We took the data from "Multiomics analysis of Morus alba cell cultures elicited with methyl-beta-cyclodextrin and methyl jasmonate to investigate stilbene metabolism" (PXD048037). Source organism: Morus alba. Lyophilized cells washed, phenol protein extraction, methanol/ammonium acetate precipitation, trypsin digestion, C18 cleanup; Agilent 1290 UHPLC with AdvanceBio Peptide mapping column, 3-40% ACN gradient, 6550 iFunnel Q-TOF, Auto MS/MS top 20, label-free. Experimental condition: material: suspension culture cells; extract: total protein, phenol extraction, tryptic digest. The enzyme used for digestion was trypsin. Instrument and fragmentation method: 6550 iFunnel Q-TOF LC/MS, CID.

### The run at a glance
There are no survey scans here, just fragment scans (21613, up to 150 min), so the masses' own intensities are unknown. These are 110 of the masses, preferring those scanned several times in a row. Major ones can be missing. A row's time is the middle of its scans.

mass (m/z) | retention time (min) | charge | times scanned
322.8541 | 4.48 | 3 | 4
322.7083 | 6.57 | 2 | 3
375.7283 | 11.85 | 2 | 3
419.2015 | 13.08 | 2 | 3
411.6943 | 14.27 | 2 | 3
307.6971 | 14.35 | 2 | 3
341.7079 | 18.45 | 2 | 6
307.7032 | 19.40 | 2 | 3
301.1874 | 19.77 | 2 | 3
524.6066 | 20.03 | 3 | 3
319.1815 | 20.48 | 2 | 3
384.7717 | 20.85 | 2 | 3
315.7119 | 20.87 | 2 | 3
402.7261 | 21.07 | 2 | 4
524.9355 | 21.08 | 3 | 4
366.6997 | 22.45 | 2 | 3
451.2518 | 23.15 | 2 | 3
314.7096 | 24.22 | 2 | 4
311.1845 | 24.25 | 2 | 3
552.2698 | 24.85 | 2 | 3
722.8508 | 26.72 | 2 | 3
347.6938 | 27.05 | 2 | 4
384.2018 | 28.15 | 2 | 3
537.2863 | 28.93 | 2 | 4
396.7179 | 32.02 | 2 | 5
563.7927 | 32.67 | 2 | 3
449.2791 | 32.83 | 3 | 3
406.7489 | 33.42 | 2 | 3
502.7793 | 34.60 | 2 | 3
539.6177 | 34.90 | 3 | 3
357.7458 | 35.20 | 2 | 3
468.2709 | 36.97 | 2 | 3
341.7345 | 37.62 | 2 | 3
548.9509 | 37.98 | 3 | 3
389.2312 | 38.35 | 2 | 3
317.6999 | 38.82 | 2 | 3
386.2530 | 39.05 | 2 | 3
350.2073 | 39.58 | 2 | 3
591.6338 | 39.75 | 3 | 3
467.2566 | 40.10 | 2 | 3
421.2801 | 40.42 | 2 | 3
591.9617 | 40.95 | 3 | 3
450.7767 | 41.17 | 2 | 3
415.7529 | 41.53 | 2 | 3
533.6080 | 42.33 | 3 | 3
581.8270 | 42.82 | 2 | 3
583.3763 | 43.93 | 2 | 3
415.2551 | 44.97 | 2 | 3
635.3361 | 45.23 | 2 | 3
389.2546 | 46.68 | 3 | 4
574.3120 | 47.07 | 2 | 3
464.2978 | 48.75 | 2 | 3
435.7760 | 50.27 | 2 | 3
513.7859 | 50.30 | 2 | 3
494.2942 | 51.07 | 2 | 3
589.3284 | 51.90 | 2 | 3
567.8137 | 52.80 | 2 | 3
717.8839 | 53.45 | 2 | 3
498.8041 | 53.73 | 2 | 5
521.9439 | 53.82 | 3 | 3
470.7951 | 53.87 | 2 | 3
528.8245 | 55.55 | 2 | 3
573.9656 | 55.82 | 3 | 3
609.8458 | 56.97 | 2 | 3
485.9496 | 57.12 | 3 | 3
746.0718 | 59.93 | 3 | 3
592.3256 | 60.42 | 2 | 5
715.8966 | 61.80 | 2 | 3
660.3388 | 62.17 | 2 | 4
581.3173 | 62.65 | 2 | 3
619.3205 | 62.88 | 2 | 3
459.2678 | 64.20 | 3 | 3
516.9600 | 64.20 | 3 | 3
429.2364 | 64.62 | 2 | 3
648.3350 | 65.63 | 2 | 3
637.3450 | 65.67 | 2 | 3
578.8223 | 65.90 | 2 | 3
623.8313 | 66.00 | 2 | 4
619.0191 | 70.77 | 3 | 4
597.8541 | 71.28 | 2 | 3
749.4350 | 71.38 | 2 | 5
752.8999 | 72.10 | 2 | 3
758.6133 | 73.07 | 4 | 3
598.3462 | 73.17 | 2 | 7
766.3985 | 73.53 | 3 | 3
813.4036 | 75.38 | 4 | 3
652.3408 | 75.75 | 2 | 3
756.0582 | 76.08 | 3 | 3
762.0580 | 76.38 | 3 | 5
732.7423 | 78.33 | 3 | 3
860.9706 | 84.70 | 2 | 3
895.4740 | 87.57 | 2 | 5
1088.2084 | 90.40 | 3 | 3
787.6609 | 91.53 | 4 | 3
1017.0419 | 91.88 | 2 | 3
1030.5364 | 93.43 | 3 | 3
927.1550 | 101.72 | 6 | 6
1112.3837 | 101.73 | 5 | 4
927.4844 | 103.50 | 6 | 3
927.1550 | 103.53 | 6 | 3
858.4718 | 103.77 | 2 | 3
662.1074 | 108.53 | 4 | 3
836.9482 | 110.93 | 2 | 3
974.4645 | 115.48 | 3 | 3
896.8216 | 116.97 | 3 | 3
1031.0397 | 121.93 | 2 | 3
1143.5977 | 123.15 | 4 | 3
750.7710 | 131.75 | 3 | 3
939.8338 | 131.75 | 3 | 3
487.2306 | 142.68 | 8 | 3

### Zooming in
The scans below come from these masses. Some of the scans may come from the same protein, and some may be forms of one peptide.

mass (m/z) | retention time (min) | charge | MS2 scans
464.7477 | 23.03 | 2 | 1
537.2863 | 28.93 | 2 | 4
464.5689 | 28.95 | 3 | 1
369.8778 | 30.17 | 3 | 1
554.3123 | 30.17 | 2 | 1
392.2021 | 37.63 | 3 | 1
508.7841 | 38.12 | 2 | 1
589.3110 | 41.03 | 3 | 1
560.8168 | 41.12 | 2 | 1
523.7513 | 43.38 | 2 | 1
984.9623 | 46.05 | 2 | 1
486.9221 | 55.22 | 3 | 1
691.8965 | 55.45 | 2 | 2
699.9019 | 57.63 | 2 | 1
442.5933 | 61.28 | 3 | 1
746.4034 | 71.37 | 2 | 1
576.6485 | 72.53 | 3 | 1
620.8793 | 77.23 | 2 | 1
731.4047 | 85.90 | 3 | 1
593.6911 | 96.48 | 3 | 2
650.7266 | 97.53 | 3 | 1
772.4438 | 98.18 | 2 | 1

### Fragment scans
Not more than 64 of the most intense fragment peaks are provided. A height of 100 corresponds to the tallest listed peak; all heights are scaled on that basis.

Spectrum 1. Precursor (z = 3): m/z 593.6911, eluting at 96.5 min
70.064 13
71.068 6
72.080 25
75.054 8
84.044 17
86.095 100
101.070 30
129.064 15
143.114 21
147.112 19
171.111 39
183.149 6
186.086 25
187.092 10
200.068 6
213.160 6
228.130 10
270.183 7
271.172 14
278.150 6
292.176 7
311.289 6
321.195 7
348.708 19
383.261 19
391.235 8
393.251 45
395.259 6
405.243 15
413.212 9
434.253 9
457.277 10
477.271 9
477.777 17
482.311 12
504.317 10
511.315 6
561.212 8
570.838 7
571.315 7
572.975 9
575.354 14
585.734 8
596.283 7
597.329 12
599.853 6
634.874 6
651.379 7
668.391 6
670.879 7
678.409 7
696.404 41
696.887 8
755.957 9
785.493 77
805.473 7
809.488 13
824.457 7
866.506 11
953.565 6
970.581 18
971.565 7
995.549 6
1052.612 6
Candidate peptides:
- VAVLGAAGGIGQPLALLMK: 99%
Fragment assignments: 86.10 -> imm L/I; 785.49 -> y7; 393.25 -> y7++; 696.40 -> b9; 171.11 -> b2; 101.07 -> imm Q; 72.08 -> imm V; 186.09 -> internal-GQ; 143.11 -> a2; 383.26 -> b4; 147.11 -> y1; 970.58 -> y9; 84.04 -> imm Q-NH3; 129.06 -> internal-GA; 575.35 -> y5; 809.49 -> b10; 70.06 -> imm P; 866.51 -> b11; 228.13 -> internal-GGI; 457.28 -> y8++; 504.32 -> y4; 477.27 -> y9-NH3++; 391.24 -> y3; 270.18 -> b3; 570.84 -> y11++; 634.87 -> y13++; 953.57 -> y9-NH3; 213.16 -> internal-VL; 511.32 -> b6; 278.15 -> y2

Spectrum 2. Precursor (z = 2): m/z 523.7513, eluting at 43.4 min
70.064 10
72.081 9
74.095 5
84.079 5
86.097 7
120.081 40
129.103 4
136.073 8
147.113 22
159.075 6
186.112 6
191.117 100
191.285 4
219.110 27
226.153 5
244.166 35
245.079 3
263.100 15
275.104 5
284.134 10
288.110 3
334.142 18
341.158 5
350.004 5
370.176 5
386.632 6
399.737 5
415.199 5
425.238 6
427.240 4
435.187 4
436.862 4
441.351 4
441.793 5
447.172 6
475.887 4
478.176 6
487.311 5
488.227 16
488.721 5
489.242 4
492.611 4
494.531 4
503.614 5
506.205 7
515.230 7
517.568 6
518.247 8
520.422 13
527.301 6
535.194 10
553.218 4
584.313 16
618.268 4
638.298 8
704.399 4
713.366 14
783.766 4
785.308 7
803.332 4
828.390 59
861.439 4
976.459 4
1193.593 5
Candidate peptides:
- AFDEGPWPK: 99%
Fragment assignments: 191.12 -> a2; 828.39 -> y7; 120.08 -> imm F; 244.17 -> y2; 219.11 -> b2; 147.11 -> y1; 334.14 -> b3; 584.31 -> y5; 488.23 -> y8++; 713.37 -> y6; 70.06 -> imm P; 515.23 -> prec-NH3++; 527.30 -> y4; 226.15 -> y2-H2O; 341.16 -> internal-GPW; 129.10 -> y1-H2O; 803.33 -> b7; 245.08 -> internal-DE

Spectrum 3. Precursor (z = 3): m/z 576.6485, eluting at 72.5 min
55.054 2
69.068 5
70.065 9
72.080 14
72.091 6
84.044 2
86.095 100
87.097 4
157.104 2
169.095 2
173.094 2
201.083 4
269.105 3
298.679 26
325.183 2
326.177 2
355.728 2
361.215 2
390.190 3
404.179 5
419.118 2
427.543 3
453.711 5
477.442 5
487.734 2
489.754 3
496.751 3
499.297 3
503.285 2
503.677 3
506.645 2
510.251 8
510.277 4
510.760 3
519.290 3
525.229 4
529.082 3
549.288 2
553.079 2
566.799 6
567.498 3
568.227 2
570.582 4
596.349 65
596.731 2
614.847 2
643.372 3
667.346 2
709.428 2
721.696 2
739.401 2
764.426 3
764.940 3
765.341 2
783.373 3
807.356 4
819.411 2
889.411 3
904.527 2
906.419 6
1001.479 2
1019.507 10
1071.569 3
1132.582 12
Candidate peptides:
- EALEGADVVIIPAGVPR plus a sodium ion in place of a proton (+21.982 Da), site not determined: 90%
Fragment assignments: 86.10 -> imm L/I; 596.35 -> y6; 298.68 -> y6++; 72.08 -> imm V; 1132.58 -> b11; 1019.51 -> b10; 70.07 -> imm P; 906.42 -> b9; 807.36 -> b8; 87.10 -> imm L/I iso1; 764.43 -> y15++; 499.30 -> y5; 643.37 -> y13++; 173.09 -> a2; 709.43 -> y7; 84.04 -> imm E-H2O; 614.85 -> y12++; 1001.48 -> b10-H2O

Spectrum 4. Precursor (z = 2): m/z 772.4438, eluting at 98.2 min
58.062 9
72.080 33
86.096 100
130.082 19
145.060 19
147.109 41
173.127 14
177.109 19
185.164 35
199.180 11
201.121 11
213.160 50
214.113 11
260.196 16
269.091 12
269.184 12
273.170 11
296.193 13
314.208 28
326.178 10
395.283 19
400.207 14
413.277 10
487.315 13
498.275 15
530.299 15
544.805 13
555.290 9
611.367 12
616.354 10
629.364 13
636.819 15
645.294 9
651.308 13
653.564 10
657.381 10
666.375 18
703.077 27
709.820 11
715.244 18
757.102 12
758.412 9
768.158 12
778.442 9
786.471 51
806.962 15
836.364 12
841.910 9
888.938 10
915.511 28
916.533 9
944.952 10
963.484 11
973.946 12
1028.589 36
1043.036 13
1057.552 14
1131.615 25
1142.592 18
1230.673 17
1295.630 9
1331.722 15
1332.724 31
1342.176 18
Candidate peptides:
- IVTVCLEGLENILK: 99%
Fragment assignments: 86.10 -> imm L/I; 786.47 -> y7; 213.16 -> b2; 1028.59 -> y9; 185.16 -> a2; 72.08 -> imm V; 314.21 -> b3; 915.51 -> y8; 1131.62 -> y10; 666.38 -> y12++; 1230.67 -> y11; 260.20 -> y2; 498.28 -> b5-H2O; 1331.72 -> y12; 173.13 -> internal-VT-CO; 1057.55 -> b10; 629.36 -> b6; 296.19 -> b3-H2O; 487.32 -> y4; 611.37 -> b6-H2O; 201.12 -> internal-VT; 413.28 -> b4; 758.41 -> b7

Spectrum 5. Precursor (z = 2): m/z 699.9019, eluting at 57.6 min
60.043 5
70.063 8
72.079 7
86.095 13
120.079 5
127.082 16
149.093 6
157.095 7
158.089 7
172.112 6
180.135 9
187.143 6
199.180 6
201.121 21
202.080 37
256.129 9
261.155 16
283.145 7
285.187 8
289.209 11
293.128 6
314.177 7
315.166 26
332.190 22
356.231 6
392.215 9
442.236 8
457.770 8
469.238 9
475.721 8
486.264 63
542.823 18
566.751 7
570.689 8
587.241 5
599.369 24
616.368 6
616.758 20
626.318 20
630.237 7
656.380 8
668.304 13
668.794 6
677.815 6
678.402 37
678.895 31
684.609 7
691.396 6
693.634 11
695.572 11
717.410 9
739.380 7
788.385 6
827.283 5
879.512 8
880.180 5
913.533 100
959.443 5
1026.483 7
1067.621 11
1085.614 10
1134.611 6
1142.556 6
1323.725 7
Candidate peptides:
- SNLK[Carbamyl]PVTLELGGK: 90%
Fragment assignments: 913.53 -> y9; 486.26 -> b4; 202.08 -> b2; 315.17 -> b3; 599.37 -> y11++; 201.12 -> internal-VT; 542.82 -> y10++; 261.16 -> y3; 86.10 -> imm L/I; 1067.62 -> y10-NH3; 392.22 -> b7++; 717.41 -> y7; 469.24 -> b4-NH3; 656.38 -> y12++; 70.06 -> imm P; 72.08 -> imm V; 691.40 -> prec-NH3++; 616.37 -> y6

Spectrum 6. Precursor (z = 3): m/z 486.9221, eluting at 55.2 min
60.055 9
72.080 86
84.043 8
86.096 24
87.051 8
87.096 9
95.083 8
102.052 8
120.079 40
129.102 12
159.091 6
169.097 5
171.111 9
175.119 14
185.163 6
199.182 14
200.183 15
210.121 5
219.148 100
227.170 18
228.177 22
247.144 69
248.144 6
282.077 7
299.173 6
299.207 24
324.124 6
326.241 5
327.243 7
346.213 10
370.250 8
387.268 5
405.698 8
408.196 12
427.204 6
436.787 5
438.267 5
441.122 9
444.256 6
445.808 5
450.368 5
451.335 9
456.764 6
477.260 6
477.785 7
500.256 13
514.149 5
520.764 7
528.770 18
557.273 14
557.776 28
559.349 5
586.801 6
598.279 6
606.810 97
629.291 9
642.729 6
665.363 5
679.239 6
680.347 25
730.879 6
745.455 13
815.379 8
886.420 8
Candidate peptides:
- VFVGGLAWETSHR: 99%
Fragment assignments: 219.15 -> a2; 606.81 -> y11++; 72.08 -> imm V; 247.14 -> b2; 120.08 -> imm F; 680.35 -> y12++; 86.10 -> imm L/I; 528.77 -> y9++; 175.12 -> y1; 557.27 -> y10++; 500.26 -> y4; 408.20 -> y6++; 346.21 -> b3; 171.11 -> internal-GL; 629.29 -> y5; 886.42 -> y7; 815.38 -> y6; 84.04 -> imm E-H2O; 299.17 -> internal-GGLA; 159.09 -> imm W

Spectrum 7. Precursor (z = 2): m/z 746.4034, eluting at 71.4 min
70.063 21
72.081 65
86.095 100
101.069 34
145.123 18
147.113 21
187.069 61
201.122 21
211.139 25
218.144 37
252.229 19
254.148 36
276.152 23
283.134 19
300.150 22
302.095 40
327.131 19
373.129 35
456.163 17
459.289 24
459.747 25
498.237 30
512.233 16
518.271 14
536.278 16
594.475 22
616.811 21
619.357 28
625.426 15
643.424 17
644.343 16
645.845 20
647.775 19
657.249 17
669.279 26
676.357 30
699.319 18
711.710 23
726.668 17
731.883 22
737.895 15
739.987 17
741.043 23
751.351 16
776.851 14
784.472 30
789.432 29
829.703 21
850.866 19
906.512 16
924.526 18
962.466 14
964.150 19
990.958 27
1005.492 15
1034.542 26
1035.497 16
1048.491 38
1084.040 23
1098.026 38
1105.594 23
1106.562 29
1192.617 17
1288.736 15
Candidate peptides:
- GQ[Deamidated]LSAEDFAIQLAK: 35%
- GQLSAEDFAIQLAK with an M+1 precursor: 5%
Either deamidation, or the instrument picked a heavier isotope.
Fragment assignments (top candidate): 86.10 -> imm L/I; 187.07 -> b2; 1034.54 -> y9; 459.29 -> y4; 1105.59 -> y10; 300.15 -> b3; 201.12 -> y2-NH3; 147.11 -> y1; 283.13 -> b3-NH3; 643.42 -> y6; 1192.62 -> y11; 644.34 -> y12-H2O++

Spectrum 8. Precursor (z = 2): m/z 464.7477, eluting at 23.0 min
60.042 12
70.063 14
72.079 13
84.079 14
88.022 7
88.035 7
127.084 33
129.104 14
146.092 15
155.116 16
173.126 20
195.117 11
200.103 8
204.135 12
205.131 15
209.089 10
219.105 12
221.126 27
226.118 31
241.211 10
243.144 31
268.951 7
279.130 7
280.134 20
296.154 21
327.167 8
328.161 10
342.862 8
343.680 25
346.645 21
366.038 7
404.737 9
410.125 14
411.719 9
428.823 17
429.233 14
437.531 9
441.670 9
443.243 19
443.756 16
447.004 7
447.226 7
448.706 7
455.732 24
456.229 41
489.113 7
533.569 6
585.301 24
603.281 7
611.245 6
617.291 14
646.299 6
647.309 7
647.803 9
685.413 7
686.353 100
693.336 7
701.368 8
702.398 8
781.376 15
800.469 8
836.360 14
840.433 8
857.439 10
Candidate peptides:
- AK[Carbamyl]TFYAGK: 90%
Fragment assignments: 686.35 -> y6; 456.23 -> prec-NH3++; 226.12 -> b2-NH3; 243.14 -> b2; 343.68 -> y6++; 585.30 -> y5; 429.23 -> y7++; 129.10 -> y1-H2O; 204.14 -> y2; 857.44 -> y7; 840.43 -> y7-NH3; 327.17 -> b3-NH3

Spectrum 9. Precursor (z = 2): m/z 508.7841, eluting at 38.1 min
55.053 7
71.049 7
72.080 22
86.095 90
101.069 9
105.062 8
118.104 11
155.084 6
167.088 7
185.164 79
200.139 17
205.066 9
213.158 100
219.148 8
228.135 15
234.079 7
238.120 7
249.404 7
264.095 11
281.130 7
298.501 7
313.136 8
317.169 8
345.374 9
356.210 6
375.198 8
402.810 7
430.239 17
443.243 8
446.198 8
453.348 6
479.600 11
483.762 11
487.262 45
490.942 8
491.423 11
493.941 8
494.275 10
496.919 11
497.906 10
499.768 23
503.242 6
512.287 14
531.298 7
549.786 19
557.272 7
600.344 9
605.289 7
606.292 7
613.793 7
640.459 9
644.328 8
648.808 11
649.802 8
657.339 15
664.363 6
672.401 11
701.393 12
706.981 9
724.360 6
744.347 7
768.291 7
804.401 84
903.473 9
Candidate peptides:
- IVCTLGPASR: 99%
Fragment assignments: 213.16 -> b2; 86.10 -> imm L/I; 804.40 -> y8; 185.16 -> a2; 487.26 -> y5; 72.08 -> imm V; 430.24 -> y4; 512.29 -> b5-H2O; 701.39 -> y7; 205.07 -> internal-CT; 903.47 -> y9; 600.34 -> y6

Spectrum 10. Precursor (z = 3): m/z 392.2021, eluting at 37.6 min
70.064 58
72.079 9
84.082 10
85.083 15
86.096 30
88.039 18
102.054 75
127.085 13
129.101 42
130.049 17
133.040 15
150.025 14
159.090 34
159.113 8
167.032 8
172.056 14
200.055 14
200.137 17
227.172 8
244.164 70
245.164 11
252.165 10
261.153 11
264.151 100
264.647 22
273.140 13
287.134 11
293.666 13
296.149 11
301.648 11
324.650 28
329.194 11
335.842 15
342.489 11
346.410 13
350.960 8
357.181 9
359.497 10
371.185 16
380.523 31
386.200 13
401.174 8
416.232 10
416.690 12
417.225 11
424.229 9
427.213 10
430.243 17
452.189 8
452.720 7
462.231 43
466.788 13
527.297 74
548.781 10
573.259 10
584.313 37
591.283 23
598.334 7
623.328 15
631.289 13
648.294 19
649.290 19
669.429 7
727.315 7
Against scan 2, this peptide measures about 128.10 Da heavier. Recurring here: that scan's y2, y4 and y5. Moved by the same mass: scan 2's b3 to 462.23 (b4 here).
Candidate peptides:
- KAFDEGPWPK: 99%
Fragment assignments: 264.15 -> y4++; 102.05 -> imm E; 527.30 -> y4; 244.16 -> y2; 70.06 -> imm P; 462.23 -> b4; 129.10 -> y1-H2O; 584.31 -> y5; 159.09 -> imm W; 324.65 -> b6++; 648.29 -> b6; 88.04 -> imm D; 430.24 -> y3; 200.14 -> b2; 386.20 -> prec-H2O+++; 287.13 -> b5-H2O++; 329.19 -> b3-H2O; 573.26 -> b5-H2O; 357.18 -> y6++

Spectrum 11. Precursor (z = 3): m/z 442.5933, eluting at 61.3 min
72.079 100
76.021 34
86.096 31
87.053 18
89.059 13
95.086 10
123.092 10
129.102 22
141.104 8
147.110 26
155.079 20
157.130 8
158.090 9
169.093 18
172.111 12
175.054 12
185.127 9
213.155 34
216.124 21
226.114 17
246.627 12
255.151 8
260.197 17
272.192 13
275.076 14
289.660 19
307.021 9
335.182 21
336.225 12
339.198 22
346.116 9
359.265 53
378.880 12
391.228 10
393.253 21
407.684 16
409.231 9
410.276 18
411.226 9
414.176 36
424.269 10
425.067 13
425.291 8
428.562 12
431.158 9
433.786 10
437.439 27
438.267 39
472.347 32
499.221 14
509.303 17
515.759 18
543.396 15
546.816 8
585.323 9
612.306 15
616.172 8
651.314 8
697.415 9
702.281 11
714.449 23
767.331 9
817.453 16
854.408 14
Candidate peptides:
- VGPALACGNAIVIK: 99%
Fragment assignments: 72.08 -> imm V; 359.27 -> y3; 438.27 -> b5; 472.35 -> y4; 86.10 -> imm L/I; 147.11 -> y1; 714.45 -> y7; 129.10 -> a2; 339.20 -> internal-GPAL; 155.08 -> internal-GP; 410.28 -> a5; 509.30 -> b6; 260.20 -> y2; 817.45 -> y8; 612.31 -> b7; 543.40 -> y5; 275.08 -> internal-CGN; 854.41 -> b10; 272.19 -> y5++; 346.12 -> internal-ACGN; 585.32 -> y12++; 409.23 -> y8++; 185.13 -> internal-AL; 697.42 -> y7-NH3; 651.31 -> b8-H2O

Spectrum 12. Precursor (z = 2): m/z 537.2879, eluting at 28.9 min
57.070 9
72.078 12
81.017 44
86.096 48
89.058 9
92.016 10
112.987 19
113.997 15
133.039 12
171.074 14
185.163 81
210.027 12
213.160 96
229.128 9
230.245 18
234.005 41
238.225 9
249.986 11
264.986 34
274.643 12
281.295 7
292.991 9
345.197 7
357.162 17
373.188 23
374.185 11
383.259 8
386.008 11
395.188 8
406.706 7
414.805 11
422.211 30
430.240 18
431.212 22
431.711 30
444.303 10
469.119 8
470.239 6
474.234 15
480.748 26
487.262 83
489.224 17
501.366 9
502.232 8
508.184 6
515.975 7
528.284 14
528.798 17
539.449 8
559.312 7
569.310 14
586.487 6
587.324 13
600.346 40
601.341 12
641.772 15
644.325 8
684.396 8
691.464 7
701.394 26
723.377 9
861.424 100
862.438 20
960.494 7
Relative to scan 9, this peptide measures about 57.01 Da heavier. Shared peaks include that scan's b2, y4, y5, y6 and y7. Shifted by that mass: that scan's y8 to 861.42, y9 to 960.49.
Candidate peptides:
- IVC[Carbamidomethyl]TLGPASR: 90%
Fragment assignments: 861.42 -> y8; 213.16 -> b2; 487.26 -> y5; 185.16 -> a2; 86.10 -> imm L/I; 600.35 -> y6; 422.21 -> y8-H2O++; 480.75 -> y9++; 701.39 -> y7; 373.19 -> b3; 431.21 -> y8++; 430.24 -> y4; 474.23 -> b4; 569.31 -> b5-H2O; 528.28 -> prec-H2O++; 587.32 -> b5; 723.38 -> b7-H2O; 960.49 -> y9; 345.20 -> a3; 470.24 -> y5-NH3

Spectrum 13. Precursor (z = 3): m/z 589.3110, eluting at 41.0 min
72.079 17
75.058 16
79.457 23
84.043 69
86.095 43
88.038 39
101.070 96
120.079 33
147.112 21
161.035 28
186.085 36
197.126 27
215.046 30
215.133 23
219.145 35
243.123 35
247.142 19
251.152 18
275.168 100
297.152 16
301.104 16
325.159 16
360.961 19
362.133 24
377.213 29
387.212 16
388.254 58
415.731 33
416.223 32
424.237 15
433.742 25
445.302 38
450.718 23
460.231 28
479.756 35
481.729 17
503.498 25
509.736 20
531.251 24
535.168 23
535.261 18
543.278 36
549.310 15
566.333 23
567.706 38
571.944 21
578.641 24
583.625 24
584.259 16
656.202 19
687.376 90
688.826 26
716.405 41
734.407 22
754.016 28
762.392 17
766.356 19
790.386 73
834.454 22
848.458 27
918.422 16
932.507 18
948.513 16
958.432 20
Candidate peptides:
- EILHIQGGQCGNQIGAK: 90%
Fragment assignments: 275.17 -> y3; 101.07 -> imm Q; 687.38 -> y7; 790.39 -> y8; 84.04 -> imm E-H2O; 388.25 -> y4; 86.10 -> imm L/I; 716.41 -> b6-H2O; 479.76 -> b9-H2O++; 415.73 -> b8-H2O++; 416.22 -> b8-NH3++; 848.46 -> b8; 583.63 -> prec-NH3+++; 734.41 -> b6; 147.11 -> y1; 958.43 -> y10-NH3; 766.36 -> b15-NH3++; 247.14 -> b4++; 762.39 -> y15++; 387.21 -> b7-H2O++

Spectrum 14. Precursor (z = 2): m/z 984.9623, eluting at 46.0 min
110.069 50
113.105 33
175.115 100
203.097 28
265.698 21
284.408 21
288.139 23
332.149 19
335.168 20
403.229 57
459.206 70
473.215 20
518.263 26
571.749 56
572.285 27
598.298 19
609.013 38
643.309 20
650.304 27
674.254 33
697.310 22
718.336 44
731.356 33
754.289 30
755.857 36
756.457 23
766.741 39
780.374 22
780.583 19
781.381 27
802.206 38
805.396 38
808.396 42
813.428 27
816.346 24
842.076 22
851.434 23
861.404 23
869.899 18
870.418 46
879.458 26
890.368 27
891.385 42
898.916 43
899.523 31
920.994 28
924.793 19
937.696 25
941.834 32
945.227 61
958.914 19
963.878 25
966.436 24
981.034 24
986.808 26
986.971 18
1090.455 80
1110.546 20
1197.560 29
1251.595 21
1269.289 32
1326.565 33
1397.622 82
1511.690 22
Candidate peptides:
- TEEVIAHVAEGDAEDIN[Deamidated]R: 98%
Fragment assignments: 175.12 -> y1; 1397.62 -> y13; 1090.46 -> y10; 459.21 -> b4; 403.23 -> y3; 110.07 -> imm H; 718.34 -> y6; 805.40 -> y15++; 755.86 -> y14++; 890.37 -> y8; 572.29 -> b5; 518.26 -> y4; 879.46 -> b8; 816.35 -> y7-NH3; 861.40 -> y16-NH3++; 780.37 -> b7; 1251.60 -> b12; 332.15 -> a3; 869.90 -> y16++

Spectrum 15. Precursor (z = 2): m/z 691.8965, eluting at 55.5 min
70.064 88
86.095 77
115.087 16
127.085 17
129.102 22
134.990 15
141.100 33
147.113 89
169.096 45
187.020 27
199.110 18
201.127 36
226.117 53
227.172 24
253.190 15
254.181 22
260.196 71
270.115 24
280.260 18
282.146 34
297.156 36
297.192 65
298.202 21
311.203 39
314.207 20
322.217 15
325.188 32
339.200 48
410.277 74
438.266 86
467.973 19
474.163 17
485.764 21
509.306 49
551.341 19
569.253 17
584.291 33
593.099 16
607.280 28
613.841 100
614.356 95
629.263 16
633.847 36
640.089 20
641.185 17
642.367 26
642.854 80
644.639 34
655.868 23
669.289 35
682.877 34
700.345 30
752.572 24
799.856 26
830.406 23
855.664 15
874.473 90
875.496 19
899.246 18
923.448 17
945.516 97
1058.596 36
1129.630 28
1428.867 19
Against scan 11, this peptide measures about 57.02 Da heavier. The peaks in common include scan 11's b5, b6, y1 and y2. Moved by the same mass, divided by the ion's charge: scan 11's y8 to 874.47, y12++ to 613.84.
Candidate peptides:
- VGPALAC[Carbamidomethyl]GNAIVIK: 99%
Fragment assignments: 613.84 -> y12++; 945.52 -> y9; 874.47 -> y8; 147.11 -> y1; 70.06 -> imm P; 438.27 -> b5; 86.10 -> imm L/I; 410.28 -> a5; 260.20 -> y2; 297.19 -> a4; 226.12 -> internal-GPA; 509.31 -> b6; 339.20 -> internal-GPAL; 169.10 -> internal-PA; 633.85 -> y13-NH3++; 1058.60 -> y10; 682.88 -> prec-H2O++; 141.10 -> internal-PA-CO; 325.19 -> b4; 1129.63 -> y11; 642.37 -> y13++; 129.10 -> a2

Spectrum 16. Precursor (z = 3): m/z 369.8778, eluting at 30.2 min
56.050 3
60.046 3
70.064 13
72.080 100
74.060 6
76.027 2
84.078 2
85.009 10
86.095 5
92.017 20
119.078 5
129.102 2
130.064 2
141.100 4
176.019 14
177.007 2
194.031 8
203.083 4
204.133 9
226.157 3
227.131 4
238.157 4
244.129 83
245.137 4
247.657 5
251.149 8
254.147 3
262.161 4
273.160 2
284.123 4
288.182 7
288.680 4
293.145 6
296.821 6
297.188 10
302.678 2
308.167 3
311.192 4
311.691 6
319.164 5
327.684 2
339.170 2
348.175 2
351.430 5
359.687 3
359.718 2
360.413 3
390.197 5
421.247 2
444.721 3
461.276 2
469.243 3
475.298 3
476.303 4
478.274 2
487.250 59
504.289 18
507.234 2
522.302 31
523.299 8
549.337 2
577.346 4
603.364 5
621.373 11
Candidate peptides:
- IHGLTVPADGK: 99%
Fragment assignments: 72.08 -> imm V; 244.13 -> y5++; 487.25 -> y5; 522.30 -> b5; 504.29 -> b5-H2O; 70.06 -> imm P; 621.37 -> b6; 204.13 -> y2; 251.15 -> b2; 74.06 -> y1++; 390.20 -> y4; 86.10 -> imm L/I; 603.36 -> b6-H2O; 319.16 -> y3; 284.12 -> internal-PAD; 311.19 -> b6++; 308.17 -> b3; 469.24 -> y5-H2O; 129.10 -> y1-H2O; 359.72 -> b7++

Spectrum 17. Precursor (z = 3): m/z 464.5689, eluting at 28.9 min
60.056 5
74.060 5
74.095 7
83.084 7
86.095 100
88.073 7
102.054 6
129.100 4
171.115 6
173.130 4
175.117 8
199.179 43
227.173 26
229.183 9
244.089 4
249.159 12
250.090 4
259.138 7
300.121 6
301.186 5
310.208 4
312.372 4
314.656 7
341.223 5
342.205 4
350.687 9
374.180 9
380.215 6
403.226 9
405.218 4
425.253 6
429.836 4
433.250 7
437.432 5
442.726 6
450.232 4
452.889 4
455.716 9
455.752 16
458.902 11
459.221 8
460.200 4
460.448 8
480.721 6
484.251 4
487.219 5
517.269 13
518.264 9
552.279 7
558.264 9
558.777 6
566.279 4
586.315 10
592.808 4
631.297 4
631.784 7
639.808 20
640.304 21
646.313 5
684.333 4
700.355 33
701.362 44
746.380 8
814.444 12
Candidate peptides:
- LYRPDTENLDR: 99%
Fragment assignments: 86.10 -> imm L/I; 640.30 -> y10++ iso1; 639.81 -> y10++; 517.27 -> y4; 249.16 -> a2; 458.90 -> prec-NH3+++; 558.26 -> y9++; 403.23 -> y3; 374.18 -> y6++; 746.38 -> b6; 175.12 -> y1; 314.66 -> b5-NH3++; 433.25 -> b3; 259.14 -> y4++; 102.05 -> imm E; 74.06 -> imm T; 646.31 -> y5; 631.30 -> y10-NH3++

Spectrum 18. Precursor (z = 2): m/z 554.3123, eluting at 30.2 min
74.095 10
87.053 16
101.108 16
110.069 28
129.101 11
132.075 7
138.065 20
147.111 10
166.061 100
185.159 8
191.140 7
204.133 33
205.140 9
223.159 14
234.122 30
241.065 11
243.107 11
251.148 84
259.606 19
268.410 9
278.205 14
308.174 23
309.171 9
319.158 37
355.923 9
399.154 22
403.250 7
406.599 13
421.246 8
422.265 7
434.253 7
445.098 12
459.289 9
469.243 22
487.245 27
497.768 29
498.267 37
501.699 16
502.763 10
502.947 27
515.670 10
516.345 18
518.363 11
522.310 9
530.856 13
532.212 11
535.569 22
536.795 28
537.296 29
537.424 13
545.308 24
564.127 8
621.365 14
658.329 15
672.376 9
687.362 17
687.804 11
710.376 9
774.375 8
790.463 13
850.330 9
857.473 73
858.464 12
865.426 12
Same neutral mass as scan 16, at another charge and at about the same time. Shared peaks include that scan's b2, b3, b5, b6, y2, y3 and y5.
Candidate peptides:
- IHGLTVPADGK: 99%
Fragment assignments: 251.15 -> b2; 857.47 -> y9; 319.16 -> y3; 204.13 -> y2; 497.77 -> y10++; 110.07 -> imm H; 487.25 -> y5; 545.31 -> prec-H2O++; 308.17 -> b3; 469.24 -> y5-H2O; 687.36 -> y7; 101.11 -> imm K; 223.16 -> a2; 621.37 -> b6; 129.10 -> y1-H2O; 147.11 -> y1; 522.31 -> b5; 421.25 -> b4; 403.25 -> b4-H2O

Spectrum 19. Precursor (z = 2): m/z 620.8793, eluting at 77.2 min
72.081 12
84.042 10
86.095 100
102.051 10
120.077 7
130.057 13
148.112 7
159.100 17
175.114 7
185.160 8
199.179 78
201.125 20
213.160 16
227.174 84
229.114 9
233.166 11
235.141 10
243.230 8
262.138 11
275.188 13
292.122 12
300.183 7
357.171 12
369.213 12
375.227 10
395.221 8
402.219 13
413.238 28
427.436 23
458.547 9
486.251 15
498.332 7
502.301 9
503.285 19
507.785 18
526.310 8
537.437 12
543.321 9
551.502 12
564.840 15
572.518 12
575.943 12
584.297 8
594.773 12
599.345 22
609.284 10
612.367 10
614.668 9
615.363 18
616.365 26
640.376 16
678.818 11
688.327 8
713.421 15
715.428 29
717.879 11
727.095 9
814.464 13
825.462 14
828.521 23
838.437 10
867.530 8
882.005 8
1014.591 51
Candidate peptides:
- LLGEIVLQLDK: 99%
Fragment assignments: 86.10 -> imm L/I; 227.17 -> b2; 199.18 -> a2; 1014.59 -> y9; 715.43 -> y6; 413.24 -> b4; 616.37 -> y5; 828.52 -> y7; 599.35 -> y5-NH3; 503.29 -> y4; 213.16 -> internal-IV; 486.25 -> y4-NH3; 72.08 -> imm V; 262.14 -> y2; 612.37 -> prec-NH3++; 375.23 -> y3; 395.22 -> b4-H2O

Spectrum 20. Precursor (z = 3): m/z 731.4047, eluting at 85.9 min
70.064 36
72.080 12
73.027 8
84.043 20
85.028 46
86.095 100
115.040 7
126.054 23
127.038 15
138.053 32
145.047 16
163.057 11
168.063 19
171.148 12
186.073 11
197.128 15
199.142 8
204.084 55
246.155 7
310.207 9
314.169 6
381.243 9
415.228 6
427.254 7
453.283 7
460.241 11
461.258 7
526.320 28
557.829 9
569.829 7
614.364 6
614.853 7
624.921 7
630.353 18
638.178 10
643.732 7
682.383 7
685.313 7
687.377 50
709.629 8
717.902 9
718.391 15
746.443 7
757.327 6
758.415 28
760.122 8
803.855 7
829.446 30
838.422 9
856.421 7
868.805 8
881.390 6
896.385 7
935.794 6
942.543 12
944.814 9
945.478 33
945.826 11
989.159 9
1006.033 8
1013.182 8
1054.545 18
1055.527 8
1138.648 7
Candidate peptides:
- VVDLVGDQDIPVIAAGGIVDAR: 99%
Fragment assignments: 86.10 -> imm L/I; 687.38 -> y7; 70.06 -> imm P; 829.45 -> y9; 526.32 -> b5; 758.42 -> y8; 84.04 -> imm Q-NH3; 1054.55 -> b10; 630.35 -> y6; 197.13 -> internal-PV; 72.08 -> imm V; 942.54 -> y10; 171.15 -> a2; 460.24 -> y4; 199.14 -> b2; 246.16 -> y2; 427.25 -> b4; 1138.65 -> y12; 569.83 -> y12++; 314.17 -> b3; 415.23 -> y9++

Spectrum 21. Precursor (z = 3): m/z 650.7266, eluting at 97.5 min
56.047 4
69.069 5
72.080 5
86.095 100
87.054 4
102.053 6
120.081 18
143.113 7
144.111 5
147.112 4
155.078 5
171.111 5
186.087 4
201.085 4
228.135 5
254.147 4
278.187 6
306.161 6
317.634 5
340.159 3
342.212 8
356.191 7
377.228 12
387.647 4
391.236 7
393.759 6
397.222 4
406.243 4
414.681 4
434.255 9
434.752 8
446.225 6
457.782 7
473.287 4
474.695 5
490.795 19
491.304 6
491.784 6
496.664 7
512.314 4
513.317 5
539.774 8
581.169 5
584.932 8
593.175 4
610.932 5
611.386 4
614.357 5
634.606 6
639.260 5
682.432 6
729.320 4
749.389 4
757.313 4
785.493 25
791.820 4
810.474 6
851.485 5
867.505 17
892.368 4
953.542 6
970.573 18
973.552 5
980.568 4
Relative to scan 1, the neutral mass is about 171.11 Da heavier. Recurring here: scan 1's y1, y3, y7 and y9. Shifted by that mass: that scan's b2 to 342.21 (b3 here), b9 to 867.51 (b10 here).
Candidate peptides:
- K[Carbamyl]VAVLGAAGGIGQPLALLMK: 70%
- [Carbamyl]-KVAVLGAAGGIGQPLALLMK: 20%
Same sequence; the site is what is uncertain.
Fragment assignments (top candidate): 86.10 -> imm L/I; 785.49 -> y7; 490.80 -> b11++; 970.57 -> y9; 867.51 -> b10; 377.23 -> b8++; 434.26 -> b10++; 342.21 -> b3; 356.19 -> internal-GIGQ; 391.24 -> y3; 953.54 -> y9-NH3; 810.47 -> b9; 72.08 -> imm V; 171.11 -> internal-VA; 228.14 -> internal-GGI; 144.11 -> a1; 611.39 -> b6; 147.11 -> y1; 254.15 -> b2-NH3; 186.09 -> internal-GQ

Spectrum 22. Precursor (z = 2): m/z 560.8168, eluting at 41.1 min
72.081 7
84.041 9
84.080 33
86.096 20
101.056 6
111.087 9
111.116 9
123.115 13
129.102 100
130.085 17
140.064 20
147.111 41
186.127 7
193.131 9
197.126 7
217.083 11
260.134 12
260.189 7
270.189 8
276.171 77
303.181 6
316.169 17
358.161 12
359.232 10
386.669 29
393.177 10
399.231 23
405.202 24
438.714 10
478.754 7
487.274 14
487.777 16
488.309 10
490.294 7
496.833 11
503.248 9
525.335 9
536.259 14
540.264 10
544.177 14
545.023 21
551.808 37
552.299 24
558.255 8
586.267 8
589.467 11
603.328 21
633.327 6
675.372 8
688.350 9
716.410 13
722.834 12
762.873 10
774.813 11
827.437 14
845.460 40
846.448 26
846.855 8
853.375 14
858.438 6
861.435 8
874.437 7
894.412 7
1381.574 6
Candidate peptides:
- FKEIDEVIK: 99%
Fragment assignments: 129.10 -> y1-H2O; 276.17 -> b2; 147.11 -> y1; 845.46 -> y7; 551.81 -> prec-H2O++; 84.08 -> imm K-NH3; 552.30 -> prec-NH3++; 603.33 -> y5; 86.10 -> imm L/I; 130.09 -> y1-NH3; 487.78 -> y8++ iso1; 487.27 -> y8++; 827.44 -> y7-H2O; 716.41 -> y6; 358.16 -> internal-EID; 488.31 -> y4; 861.44 -> b7; 72.08 -> imm V; 478.75 -> b8-H2O++; 633.33 -> b5

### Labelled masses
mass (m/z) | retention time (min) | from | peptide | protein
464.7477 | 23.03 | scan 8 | AK[Carbamyl]TFYAGK | Malate dehydrogenase (W9S9W9)
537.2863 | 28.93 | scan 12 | IVC[Carbamidomethyl]TLGPASR | Pyruvate kinase (W9RZ26)
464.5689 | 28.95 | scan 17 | LYRPDTENLDR | Putative carboxylesterase 2 (W9QXL6)
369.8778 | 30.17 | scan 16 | IHGLTVPADGK | aldehyde dehydrogenase (NAD(+)) (W9RMT5)
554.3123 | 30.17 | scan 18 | IHGLTVPADGK | aldehyde dehydrogenase (NAD(+)) (W9RMT5)
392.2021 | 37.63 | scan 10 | KAFDEGPWPK | aldehyde dehydrogenase (NAD(+)) (W9RMT5)
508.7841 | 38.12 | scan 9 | IVCTLGPASR | Pyruvate kinase (W9RZ26)
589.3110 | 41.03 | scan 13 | EILHIQGGQCGNQIGAK | Tubulin beta chain (W9RGU1)
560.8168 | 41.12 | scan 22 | FKEIDEVIK | aldehyde dehydrogenase (NAD(+)) (W9RMT5)
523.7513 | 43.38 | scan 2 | AFDEGPWPK | aldehyde dehydrogenase (NAD(+)) (W9RMT5)
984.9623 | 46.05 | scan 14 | TEEVIAHVAEGDAEDIN[Deamidated]R | aldehyde dehydrogenase (NAD(+)) (W9RMT5)
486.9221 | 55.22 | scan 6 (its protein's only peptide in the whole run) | VFVGGLAWETSHR | Glycine-rich RNA-binding, abscisic acid-inducible protein (W9R877) (rests on one peptide)
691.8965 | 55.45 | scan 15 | VGPALAC[Carbamidomethyl]GNAIVIK | aldehyde dehydrogenase (NAD(+)) (W9RMT5)
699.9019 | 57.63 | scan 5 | SNLK[Carbamyl]PVTLELGGK | aldehyde dehydrogenase (NAD(+)) (W9RMT5)
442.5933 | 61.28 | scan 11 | VGPALACGNAIVIK | aldehyde dehydrogenase (NAD(+)) (W9RMT5)
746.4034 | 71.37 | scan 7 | GQ[Deamidated]LSAEDFAIQLAK (only a guess) | Uricase (W9QVV0), if the peptide is right
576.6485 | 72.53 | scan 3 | EALEGADVVIIPAGVPR, carrying a sodium ion in place of a proton (+21.982 Da) at an undetermined site | Malate dehydrogenase (W9S9W9)
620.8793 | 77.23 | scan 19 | LLGEIVLQLDK | Aminopeptidase N (W9QHB9)
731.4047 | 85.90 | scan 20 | VVDLVGDQDIPVIAAGGIVDAR | Putative nitronate monooxygenase (W9SAP4)
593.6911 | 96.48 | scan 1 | VAVLGAAGGIGQPLALLMK | Malate dehydrogenase (W9S9W9)
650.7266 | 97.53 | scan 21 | K[Carbamyl]VAVLGAAGGIGQPLALLMK (site uncertain) | Malate dehydrogenase (W9S9W9)
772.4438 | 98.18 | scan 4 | IVTVCLEGLENILK | Importin subunit alpha (W9R5N1)

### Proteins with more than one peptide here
- Scans 1, 3, 8 and 21: 4 peptides of Malate dehydrogenase (L484_018688, W9S9W9, Morus notabilis). These scans cover residues 38-57, 100-116 and 189-196 of its 349 residues.
- Scans 2, 5, 10, 11, 14, 15, 16, 18 and 22: 7 peptides of aldehyde dehydrogenase (NAD(+)) (L484_014994, W9RMT5, Morus notabilis). These scans cover residues 90-107, 114-123, 184-194, 224-237, 305-317 and 455-463 of its 546 residues.